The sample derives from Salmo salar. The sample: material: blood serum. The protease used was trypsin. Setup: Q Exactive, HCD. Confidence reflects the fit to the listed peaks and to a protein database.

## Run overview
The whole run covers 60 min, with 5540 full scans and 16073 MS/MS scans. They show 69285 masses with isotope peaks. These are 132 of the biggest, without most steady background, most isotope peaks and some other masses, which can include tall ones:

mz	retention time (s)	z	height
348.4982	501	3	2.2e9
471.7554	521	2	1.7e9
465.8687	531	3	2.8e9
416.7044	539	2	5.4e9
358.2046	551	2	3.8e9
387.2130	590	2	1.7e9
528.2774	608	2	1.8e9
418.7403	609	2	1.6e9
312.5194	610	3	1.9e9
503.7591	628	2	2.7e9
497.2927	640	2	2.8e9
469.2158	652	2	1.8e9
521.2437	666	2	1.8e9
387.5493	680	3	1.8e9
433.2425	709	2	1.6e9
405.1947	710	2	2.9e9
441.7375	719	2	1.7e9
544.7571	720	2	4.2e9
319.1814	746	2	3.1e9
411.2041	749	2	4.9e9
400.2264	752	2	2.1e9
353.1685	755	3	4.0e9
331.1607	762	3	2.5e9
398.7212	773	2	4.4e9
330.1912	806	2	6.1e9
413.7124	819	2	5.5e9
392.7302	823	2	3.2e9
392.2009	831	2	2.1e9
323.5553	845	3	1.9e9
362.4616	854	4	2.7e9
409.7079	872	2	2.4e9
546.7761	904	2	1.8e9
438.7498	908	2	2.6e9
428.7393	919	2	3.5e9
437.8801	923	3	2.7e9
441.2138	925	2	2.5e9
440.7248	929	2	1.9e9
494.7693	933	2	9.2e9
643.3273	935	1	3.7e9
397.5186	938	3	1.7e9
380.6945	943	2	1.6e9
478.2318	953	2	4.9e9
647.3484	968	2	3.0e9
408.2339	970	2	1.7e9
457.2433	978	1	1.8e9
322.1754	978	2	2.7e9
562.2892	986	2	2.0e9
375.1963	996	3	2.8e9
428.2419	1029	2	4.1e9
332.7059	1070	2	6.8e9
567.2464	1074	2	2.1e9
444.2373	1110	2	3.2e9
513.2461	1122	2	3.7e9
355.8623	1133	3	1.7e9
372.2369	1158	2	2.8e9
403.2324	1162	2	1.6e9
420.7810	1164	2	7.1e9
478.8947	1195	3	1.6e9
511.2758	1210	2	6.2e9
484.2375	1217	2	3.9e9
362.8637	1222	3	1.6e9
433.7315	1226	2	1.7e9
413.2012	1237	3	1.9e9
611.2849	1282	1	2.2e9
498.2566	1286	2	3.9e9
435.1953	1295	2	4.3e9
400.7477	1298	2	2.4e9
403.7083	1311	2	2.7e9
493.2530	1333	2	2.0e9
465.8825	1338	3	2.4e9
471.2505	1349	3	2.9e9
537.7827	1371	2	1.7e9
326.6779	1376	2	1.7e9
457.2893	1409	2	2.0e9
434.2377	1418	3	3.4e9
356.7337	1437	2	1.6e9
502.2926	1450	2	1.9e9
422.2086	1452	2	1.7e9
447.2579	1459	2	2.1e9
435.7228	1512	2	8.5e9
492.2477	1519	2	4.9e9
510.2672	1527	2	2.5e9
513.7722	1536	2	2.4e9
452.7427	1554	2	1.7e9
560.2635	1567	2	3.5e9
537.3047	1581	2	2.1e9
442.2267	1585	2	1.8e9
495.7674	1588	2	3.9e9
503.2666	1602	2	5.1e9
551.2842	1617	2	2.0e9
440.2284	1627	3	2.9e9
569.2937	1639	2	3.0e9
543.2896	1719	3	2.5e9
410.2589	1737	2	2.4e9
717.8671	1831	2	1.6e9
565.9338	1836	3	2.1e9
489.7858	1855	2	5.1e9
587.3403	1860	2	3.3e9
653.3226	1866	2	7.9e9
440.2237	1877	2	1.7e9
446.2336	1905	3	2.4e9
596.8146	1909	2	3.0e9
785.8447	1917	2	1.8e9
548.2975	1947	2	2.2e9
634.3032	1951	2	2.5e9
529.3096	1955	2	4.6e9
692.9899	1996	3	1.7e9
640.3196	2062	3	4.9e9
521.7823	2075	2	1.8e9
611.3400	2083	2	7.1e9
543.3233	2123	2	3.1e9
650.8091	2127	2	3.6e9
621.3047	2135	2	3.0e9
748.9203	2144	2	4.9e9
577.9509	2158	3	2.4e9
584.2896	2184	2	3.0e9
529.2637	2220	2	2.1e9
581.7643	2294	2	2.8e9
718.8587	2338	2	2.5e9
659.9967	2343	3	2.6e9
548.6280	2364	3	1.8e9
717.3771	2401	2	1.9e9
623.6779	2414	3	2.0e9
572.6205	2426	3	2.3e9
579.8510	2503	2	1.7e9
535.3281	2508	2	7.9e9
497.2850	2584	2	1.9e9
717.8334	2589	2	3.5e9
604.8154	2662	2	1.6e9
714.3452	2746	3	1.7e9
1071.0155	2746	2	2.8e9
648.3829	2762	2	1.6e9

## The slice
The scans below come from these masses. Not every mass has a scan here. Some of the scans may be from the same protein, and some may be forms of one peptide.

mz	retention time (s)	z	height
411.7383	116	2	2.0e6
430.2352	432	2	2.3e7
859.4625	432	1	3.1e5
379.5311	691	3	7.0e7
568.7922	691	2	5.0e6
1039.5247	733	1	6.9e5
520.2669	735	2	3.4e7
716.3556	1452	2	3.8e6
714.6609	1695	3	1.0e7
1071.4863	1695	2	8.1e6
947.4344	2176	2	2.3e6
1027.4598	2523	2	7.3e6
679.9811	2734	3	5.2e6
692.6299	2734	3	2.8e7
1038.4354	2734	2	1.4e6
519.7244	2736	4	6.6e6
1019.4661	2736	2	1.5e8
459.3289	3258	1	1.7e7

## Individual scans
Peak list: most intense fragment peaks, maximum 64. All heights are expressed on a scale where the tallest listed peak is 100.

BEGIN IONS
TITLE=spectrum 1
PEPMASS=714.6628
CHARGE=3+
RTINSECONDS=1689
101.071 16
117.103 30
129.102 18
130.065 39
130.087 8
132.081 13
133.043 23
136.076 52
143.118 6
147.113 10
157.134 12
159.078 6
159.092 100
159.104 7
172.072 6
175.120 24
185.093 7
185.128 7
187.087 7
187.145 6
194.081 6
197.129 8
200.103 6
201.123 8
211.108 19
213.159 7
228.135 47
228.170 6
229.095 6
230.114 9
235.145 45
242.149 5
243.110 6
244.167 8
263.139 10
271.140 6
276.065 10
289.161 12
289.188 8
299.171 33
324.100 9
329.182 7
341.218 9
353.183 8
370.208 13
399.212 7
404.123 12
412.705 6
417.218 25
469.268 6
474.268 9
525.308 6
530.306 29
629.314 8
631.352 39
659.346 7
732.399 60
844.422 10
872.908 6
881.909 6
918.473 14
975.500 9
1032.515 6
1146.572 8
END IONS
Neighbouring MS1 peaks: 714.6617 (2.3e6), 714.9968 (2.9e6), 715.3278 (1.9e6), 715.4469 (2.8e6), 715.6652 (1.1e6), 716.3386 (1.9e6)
Putative peptide: VYC[Carbamidomethyl]DQTTQNGGWTTIQNR, probability 0.99
Fragment ions: y_1 175.12 | y_2 289.16 | y_3 417.22 | y_4 530.31 | y_5 631.35 | y_6 732.40 | y_7 918.47 | y_8 975.50 | y_9 1032.52 | y_10 1146.57 | b_2 263.14 | y_3-H2O 399.21 | y_11-NH3 2+ 629.31 | a_2 235.15 | internal NG 172.07 | internal QT 230.11 | internal IQ 242.15 | internal QN 243.11 | internal C[Carbamidomethyl]D 276.07 | internal YC[Carbamidomethyl] 324.10 | internal C[Carbamidomethyl]DQ 404.12 | imm Q 101.07 | imm C(cam) 133.04 | imm Y 136.08 | imm W 159.09

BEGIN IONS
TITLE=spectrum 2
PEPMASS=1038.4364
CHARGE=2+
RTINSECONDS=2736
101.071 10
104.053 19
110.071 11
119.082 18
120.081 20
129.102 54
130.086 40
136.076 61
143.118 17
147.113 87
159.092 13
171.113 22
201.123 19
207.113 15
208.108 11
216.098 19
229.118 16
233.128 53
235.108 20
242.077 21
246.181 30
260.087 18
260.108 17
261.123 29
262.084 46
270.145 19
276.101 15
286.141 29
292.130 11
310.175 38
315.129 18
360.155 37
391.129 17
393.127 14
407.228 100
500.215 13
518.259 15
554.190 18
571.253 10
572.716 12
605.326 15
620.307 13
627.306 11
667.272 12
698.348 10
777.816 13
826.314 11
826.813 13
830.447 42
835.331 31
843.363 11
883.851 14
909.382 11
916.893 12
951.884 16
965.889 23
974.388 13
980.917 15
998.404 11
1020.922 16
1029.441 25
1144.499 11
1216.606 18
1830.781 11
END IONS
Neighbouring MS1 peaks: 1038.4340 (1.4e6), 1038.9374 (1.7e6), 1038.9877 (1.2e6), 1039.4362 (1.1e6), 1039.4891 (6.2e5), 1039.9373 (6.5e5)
Putative peptide: DSGMYLVQPDSFYQPYK and a calcium ion in place of two protons (+37.947 Da), position not fixed by the fragments, probability 0.90
Fragment ions: y_1 147.11 | y_2 310.18 | y_3 407.23 | y_5 698.35 | y_16 2+ 980.92 | b_3 260.09 | b_4 391.13 | b_5 554.19 | b_6 667.27 | y_1-H2O 129.10 | y_1-NH3 130.09 | y_4-NH3 518.26 | b_3-H2O 242.08 | precursor-H2O 2+ 1029.44 | internal SGM 276.10 | imm Q 101.07 | imm M 104.05 | imm F 120.08 | imm Y 136.08

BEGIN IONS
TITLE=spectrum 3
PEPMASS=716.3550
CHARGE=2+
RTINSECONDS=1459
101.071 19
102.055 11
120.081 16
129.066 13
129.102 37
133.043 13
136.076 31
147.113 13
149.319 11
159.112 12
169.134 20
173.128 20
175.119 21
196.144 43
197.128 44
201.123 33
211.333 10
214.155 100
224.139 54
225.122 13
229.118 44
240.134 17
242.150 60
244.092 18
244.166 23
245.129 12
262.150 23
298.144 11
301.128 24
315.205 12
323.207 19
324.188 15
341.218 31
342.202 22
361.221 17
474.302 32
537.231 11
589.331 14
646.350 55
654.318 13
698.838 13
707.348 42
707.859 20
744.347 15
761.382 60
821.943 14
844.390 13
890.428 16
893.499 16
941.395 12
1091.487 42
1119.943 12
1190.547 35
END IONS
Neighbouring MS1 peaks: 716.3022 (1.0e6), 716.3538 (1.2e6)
Putative peptide: QLVSNEN[Deamidated]GDLVSR, probability 0.99
Fragment ions: y_1 175.12 | y_2 262.15 | y_3 361.22 | y_4 474.30 | y_5 589.33 | y_6 646.35 | y_7 761.38 | y_8 890.43 | y_10 1091.49 | y_11 1190.55 | b_2 242.15 | b_3 341.22 | y_2-NH3 245.13 | y_7-NH3 744.35 | b_2-H2O 224.14 | b_2-NH3 225.12 | b_3-H2O 323.21 | b_3-NH3 324.19 | b_6-NH3 654.32 | b_9-NH3 941.40 | a_1 101.07 | a_2 214.16 | precursor-H2O 2+ 707.35 | internal DL-CO 201.12 | internal DL 229.12 | internal NE 244.09 | imm E 102.06

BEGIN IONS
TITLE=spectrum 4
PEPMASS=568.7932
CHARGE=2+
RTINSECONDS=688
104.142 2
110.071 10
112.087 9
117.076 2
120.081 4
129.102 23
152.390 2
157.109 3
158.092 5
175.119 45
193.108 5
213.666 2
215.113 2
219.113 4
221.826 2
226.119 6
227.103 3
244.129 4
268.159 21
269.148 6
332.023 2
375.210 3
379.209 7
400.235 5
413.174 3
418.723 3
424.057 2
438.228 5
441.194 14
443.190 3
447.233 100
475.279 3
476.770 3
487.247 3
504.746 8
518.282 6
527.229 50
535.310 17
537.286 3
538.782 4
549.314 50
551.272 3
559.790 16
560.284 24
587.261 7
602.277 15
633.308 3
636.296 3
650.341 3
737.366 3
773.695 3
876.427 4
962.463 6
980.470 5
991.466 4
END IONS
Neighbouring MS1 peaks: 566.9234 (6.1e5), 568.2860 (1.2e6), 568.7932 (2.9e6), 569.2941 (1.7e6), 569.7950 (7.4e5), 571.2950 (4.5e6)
Putative peptide: KDGSVDFGRR, probability 0.99
Fragment ions: y_1 175.12 | y_4 535.31 | y_5 650.34 | y_6 2+ 375.21 | y_7 2+ 418.72 | y_8 2+ 447.23 | y_9 2+ 504.75 | b_2 244.13 | b_5 487.25 | b_6 602.28 | b_9 962.46 | y_1-H2O 157.11 | y_1-NH3 158.09 | y_4-NH3 518.28 | y_5-NH3 633.31 | y_8-NH3 876.43 | y_8-H2O 2+ 438.23 | y_9-NH3 991.47 | b_2-H2O 226.12 | b_2-NH3 227.10 | precursor-H2O 2+ 559.79 | precursor-NH3 2+ 560.28 | imm R-NH3 112.09 | imm F 120.08

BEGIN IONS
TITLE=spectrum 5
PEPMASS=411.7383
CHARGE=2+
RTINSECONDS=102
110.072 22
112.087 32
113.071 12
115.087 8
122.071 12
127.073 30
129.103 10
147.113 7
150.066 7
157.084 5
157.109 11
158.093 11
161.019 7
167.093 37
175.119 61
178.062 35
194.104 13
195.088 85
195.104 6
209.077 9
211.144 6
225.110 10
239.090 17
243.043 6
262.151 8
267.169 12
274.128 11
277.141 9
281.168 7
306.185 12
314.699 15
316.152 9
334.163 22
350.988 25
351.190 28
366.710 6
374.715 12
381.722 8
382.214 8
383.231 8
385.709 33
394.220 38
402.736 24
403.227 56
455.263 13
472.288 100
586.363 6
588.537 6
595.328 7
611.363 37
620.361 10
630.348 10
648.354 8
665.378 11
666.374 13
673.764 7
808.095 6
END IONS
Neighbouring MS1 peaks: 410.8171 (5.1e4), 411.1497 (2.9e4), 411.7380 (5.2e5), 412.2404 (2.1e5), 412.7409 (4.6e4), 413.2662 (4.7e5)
Putative peptide: GHRPLSR, probability 0.95
Fragment ions: y_1 175.12 | y_2 262.15 | y_4 472.29 | y_5 2+ 314.70 | y_6 2+ 383.23 | b_2 195.09 | b_3 351.19 | b_5 2+ 281.17 | b_6 648.35 | y_1-H2O 157.11 | y_1-NH3 158.09 | y_4-NH3 455.26 | y_5-NH3 611.36 | y_5-NH3 2+ 306.19 | y_6-NH3 2+ 374.72 | b_3-NH3 334.16 | b_6-H2O 630.35 | a_2 167.09 | a_6 620.36 | precursor-H2O 2+ 402.74 | precursor-NH3 2+ 403.23 | internal PL 211.14 | imm H 110.07 | imm R-NH3 112.09

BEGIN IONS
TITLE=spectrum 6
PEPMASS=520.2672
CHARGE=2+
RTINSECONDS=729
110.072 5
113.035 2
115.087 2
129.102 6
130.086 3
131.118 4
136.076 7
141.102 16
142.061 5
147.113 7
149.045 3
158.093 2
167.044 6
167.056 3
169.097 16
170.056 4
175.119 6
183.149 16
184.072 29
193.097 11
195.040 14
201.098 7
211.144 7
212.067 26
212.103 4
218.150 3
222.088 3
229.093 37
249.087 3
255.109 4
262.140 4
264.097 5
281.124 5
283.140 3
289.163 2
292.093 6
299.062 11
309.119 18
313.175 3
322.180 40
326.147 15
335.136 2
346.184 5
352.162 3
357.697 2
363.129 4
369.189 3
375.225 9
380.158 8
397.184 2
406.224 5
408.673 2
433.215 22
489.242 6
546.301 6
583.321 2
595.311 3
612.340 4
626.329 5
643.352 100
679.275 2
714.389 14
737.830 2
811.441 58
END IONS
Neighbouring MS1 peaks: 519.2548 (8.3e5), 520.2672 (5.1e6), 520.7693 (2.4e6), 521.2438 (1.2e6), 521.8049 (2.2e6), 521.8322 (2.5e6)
Putative peptide: NNPAPISGGGR, probability 0.99
Fragment ions: y_1 175.12 | y_3 289.16 | y_4 346.18 | y_5 433.22 | y_6 546.30 | y_7 643.35 | y_7 2+ 322.18 | y_8 714.39 | y_8 2+ 357.70 | y_9 811.44 | y_9 2+ 406.22 | b_2 229.09 | b_3 326.15 | b_4 397.18 | y_1-NH3 158.09 | y_7-NH3 626.33 | y_7-H2O 2+ 313.18 | b_2-NH3 212.07 | b_3-NH3 309.12 | b_4-NH3 380.16 | a_2 201.10 | a_4 369.19 | internal PA-CO 141.10 | internal PA 169.10 | internal PI-CO 183.15 | internal PI 211.14 | internal NP 212.10 | internal NPA 283.14

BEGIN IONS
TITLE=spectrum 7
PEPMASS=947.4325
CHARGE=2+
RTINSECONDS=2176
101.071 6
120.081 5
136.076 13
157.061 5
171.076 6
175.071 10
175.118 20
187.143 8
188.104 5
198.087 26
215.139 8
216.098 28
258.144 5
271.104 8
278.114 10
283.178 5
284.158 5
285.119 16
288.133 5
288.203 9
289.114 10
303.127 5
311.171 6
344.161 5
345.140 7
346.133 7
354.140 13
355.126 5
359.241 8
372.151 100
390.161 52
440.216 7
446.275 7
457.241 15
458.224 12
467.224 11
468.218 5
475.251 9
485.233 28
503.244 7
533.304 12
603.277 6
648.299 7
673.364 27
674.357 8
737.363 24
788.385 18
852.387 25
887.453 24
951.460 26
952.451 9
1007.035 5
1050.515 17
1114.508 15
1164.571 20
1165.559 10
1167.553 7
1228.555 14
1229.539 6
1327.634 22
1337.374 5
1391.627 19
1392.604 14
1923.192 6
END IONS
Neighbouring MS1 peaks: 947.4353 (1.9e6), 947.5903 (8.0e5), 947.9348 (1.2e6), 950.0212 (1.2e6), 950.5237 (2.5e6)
Putative peptide: SSNTIYNYVDGM[Oxidation]SSALR, probability 0.99
Fragment ions: y_1 175.12 | y_2 288.20 | y_3 359.24 | y_4 446.28 | y_5 533.30 | y_7 737.36 | y_8 852.39 | y_9 951.46 | y_10 1114.51 | y_11 1228.56 | y_12 1391.63 | b_2 175.07 | b_3 289.11 | b_4 390.16 | b_5 503.24 | y_7-CH4SO 673.36 | y_8-CH4SO 788.39 | y_9-CH4SO 887.45 | y_9-H2O 2+ 467.22 | y_10-CH4SO 1050.52 | y_11-CH4SO 1164.57 | y_12-CH4SO 1327.63 | b_2-H2O 157.06 | b_3-H2O 271.10 | b_4-H2O 372.15 | b_5-H2O 485.23 | b_6-H2O 648.30 | a_5 475.25 | internal TI-CO 187.14 | internal NT-CO 188.10 | internal NT-H2O 198.09 | internal TI 215.14 | internal NT 216.10 | internal YN 278.11 | imm Y 136.08

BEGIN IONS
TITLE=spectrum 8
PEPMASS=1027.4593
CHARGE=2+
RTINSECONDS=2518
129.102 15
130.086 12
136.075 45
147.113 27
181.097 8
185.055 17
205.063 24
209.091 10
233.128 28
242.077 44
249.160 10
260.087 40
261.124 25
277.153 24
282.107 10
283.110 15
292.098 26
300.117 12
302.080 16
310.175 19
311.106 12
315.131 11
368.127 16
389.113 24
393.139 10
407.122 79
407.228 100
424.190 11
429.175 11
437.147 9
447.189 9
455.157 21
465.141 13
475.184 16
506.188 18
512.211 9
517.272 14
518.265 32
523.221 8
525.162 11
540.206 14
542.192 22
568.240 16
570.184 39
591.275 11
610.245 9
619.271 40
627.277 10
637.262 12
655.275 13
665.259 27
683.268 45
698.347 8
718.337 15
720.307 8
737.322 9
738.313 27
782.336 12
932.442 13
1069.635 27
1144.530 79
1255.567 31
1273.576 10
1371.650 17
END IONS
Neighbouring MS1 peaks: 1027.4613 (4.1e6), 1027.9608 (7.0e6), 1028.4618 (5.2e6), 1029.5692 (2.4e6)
Relative to scan 2, the neutral mass is about 21.95 Da lighter. The peaks in common include scan 2's b_3, y_1, y_2, y_3 and y_5.
Putative peptide: DSGM[Oxidation]YLVQPDSFYQPYK, probability 0.99
Fragment ions: y_1 147.11 | y_2 310.18 | y_3 407.23 | y_5 698.35 | y_7 932.44 | y_9 1144.53 | y_11 1371.65 | b_3 260.09 | b_4 407.12 | b_5 570.18 | b_6 683.27 | b_7 782.34 | y_1-H2O 129.10 | y_1-NH3 130.09 | y_4-H2O 517.27 | y_4-NH3 518.27 | y_10-NH3 1255.57 | b_2-H2O 185.06 | b_3-H2O 242.08 | b_4-H2O 389.11 | b_5-CH4SO 506.19 | b_6-CH4SO 619.27 | b_6-H2O 665.26 | b_7-CH4SO 718.34 | a_5 542.19 | a_6 655.28 | internal GM[Oxidation] 205.06 | internal PY-CO 233.13 | internal YL-CO 249.16 | internal PY 261.12 | internal YL 277.15 | internal PDS-H2O 282.11 | internal M[Oxidation]Y-CO 283.11 | internal SGM[Oxidation] 292.10 | internal PDS 300.12 | internal M[Oxidation]Y 311.11 | internal GM[Oxidation]Y 368.13 | internal M[Oxidation]YL 424.19 | internal PDSF 447.19 | internal SGM[Oxidation]Y 455.16 | internal PDSFY 610.25 | imm Y 136.08

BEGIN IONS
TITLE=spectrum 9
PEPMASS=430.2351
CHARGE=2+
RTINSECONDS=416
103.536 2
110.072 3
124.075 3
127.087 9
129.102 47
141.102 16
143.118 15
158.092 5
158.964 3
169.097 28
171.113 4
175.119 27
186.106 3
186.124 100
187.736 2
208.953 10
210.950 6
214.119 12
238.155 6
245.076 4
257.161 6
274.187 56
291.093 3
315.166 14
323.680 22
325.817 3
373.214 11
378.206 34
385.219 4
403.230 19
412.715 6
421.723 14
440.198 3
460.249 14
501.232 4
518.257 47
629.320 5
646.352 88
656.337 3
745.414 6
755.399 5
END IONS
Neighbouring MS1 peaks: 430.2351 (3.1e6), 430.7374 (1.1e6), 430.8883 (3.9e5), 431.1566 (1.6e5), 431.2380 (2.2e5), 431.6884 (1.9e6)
Putative peptide: NVKDEVR, probability 0.99
Fragment ions: y_1 175.12 | y_2 274.19 | y_3 403.23 | y_4 518.26 | y_5 646.35 | y_5 2+ 323.68 | y_6 745.41 | y_6 2+ 373.21 | b_2 214.12 | y_1-NH3 158.09 | y_2-NH3 257.16 | y_3-H2O 385.22 | y_4-NH3 501.23 | y_5-NH3 629.32 | y_5-NH3 2+ 315.17 | a_2 186.12 | precursor-NH3 2+ 421.72 | internal DE 245.08

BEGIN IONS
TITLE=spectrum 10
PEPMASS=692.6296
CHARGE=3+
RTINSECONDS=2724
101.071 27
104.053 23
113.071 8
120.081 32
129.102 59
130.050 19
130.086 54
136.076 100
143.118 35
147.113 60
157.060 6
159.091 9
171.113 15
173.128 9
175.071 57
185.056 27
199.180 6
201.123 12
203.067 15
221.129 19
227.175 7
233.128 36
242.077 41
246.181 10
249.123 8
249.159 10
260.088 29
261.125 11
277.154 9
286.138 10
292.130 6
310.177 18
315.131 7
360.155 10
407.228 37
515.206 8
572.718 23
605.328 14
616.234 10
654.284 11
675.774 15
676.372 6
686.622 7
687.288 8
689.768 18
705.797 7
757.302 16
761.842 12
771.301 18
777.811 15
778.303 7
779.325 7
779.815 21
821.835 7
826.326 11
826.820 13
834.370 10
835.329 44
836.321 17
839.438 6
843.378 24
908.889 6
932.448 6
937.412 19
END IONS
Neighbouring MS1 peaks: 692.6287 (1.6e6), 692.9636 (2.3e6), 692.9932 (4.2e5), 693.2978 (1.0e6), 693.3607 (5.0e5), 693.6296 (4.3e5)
The same neutral mass as scan 2, in a different charge state and at about the same time. The peaks in common include that scan's b_3, y_1, y_2 and y_3.
Putative peptide: DSGMYLVQPDSFYQPYK and a calcium ion in place of two protons (+37.947 Da), position not fixed by the fragments, probability 0.90
Fragment ions: y_1 147.11 | y_2 310.18 | y_3 407.23 | y_7 932.45 | y_12 2+ 761.84 | y_13 2+ 843.38 | y_14 2+ 908.89 | y_15 2+ 937.41 | y_16 3+ 654.28 | b_2 203.07 | b_3 260.09 | y_1-H2O 129.10 | y_1-NH3 130.09 | y_13-H2O 2+ 834.37 | b_2-H2O 185.06 | b_3-H2O 242.08 | a_2 175.07 | precursor-H2O 3+ 686.62 | internal PY-CO 233.13 | internal YL-CO 249.16 | internal PY 261.13 | internal YL 277.15 | internal YQ 292.13 | imm Q 101.07 | imm M 104.05 | imm F 120.08 | imm Y 136.08

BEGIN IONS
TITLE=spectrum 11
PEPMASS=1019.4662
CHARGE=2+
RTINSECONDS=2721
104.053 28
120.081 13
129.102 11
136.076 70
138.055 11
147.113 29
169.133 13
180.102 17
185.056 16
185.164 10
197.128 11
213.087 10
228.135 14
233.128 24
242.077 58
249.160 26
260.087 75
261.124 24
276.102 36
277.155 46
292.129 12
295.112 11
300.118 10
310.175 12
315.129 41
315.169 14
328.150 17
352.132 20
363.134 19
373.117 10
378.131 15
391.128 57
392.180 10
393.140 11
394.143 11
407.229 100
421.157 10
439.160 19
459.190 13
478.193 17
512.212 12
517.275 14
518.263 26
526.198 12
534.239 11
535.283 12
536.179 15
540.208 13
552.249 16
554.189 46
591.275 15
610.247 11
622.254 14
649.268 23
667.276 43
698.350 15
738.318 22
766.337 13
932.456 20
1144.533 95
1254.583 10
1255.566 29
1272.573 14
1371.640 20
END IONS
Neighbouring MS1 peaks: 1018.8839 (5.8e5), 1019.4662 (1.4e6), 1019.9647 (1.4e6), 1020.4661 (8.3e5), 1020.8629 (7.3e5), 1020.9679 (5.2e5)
Compared with scan 8, the neutral mass is about 15.99 Da lighter. The peaks in common include that scan's b_3, y_1, y_2, y_3, y_5, y_7, y_9 and y_11. Shifted by that mass: that scan's b_4 to 391.13, b_5 to 554.19, b_6 to 667.28, b_7 to 766.34.
Putative peptide: DSGMYLVQPDSFYQPYK, probability 0.99
Fragment ions: y_1 147.11 | y_2 310.18 | y_3 407.23 | y_4 535.28 | y_5 698.35 | y_7 932.46 | y_9 1144.53 | y_10 1272.57 | y_11 1371.64 | b_3 260.09 | b_4 391.13 | b_5 554.19 | b_6 667.28 | b_7 766.34 | y_1-H2O 129.10 | y_4-H2O 517.28 | y_4-NH3 518.26 | y_10-H2O 1254.58 | y_10-NH3 1255.57 | b_2-H2O 185.06 | b_3-H2O 242.08 | b_4-H2O 373.12 | b_5-H2O 536.18 | b_6-H2O 649.27 | a_4 363.13 | a_5 526.20 | internal PD 213.09 | internal VQ 228.14 | internal PY-CO 233.13 | internal YL-CO 249.16 | internal PY 261.12 | internal SGM 276.10 | internal YL 277.16 | internal YQ 292.13 | internal MY 295.11 | internal PDS 300.12 | internal GMY 352.13 | internal PDSFY 610.25 | imm M 104.05 | imm F 120.08 | imm Y 136.08

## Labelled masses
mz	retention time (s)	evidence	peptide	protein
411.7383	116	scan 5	GHRPLSR	Fibrinogen beta chain (A0A1S3NAJ7)
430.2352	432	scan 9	NVKDEVR	Fibrinogen beta chain (A0A1S3NAJ7)
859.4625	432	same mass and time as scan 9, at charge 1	NVKDEVR	Fibrinogen beta chain (A0A1S3NAJ7)
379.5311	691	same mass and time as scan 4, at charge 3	KDGSVDFGRR	Fibrinogen beta chain (A0A1S3NAJ7)
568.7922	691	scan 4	KDGSVDFGRR	Fibrinogen beta chain (A0A1S3NAJ7)
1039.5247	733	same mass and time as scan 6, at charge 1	NNPAPISGGGR	a variant or close relative of Fibrinogen beta chain (A0A1S3NAJ7)
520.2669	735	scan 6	NNPAPISGGGR	a variant or close relative of Fibrinogen beta chain (A0A1S3NAJ7)
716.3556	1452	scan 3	QLVSNEN[Deamidated]GDLVSR	a variant or close relative of Fibrinogen beta chain (A0A1S3NAJ7)
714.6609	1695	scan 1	VYC[Carbamidomethyl]DQTTQNGGWTTIQNR	a variant or close relative of Fibrinogen beta chain (A0A1S3NAJ7)
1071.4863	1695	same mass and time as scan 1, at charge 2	VYC[Carbamidomethyl]DQTTQNGGWTTIQNR	a variant or close relative of Fibrinogen beta chain (A0A1S3NAJ7)
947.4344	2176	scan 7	SSNTIYNYVDGM[Oxidation]SSALR	Fibrinogen beta chain (A0A1S3NAJ7)
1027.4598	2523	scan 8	DSGM[Oxidation]YLVQPDSFYQPYK	Fibrinogen beta chain (A0A1S3NAJ7)
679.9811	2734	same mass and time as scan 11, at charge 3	DSGMYLVQPDSFYQPYK	Fibrinogen beta chain (A0A1S3NAJ7)
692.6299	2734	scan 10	DSGMYLVQPDSFYQPYK, carrying a calcium ion in place of two protons (+37.947 Da) at an undetermined site	Fibrinogen beta chain (A0A1S3NAJ7)
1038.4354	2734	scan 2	DSGMYLVQPDSFYQPYK and a calcium ion in place of two protons (+37.947 Da), position not fixed by the fragments	Fibrinogen beta chain (A0A1S3NAJ7)
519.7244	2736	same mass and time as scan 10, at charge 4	DSGMYLVQPDSFYQPYK with a calcium ion in place of two protons (+37.947 Da) (unlocalised)	Fibrinogen beta chain (A0A1S3NAJ7)
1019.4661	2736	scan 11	DSGMYLVQPDSFYQPYK	Fibrinogen beta chain (A0A1S3NAJ7)
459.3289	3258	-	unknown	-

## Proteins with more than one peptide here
- Scans 1, 2, 3, 4, 5, 6, 7, 8, 9, 10 and 11: 8 peptides of Fibrinogen beta chain (LOC106578170, A0A1S3NAJ7) or of its close relatives.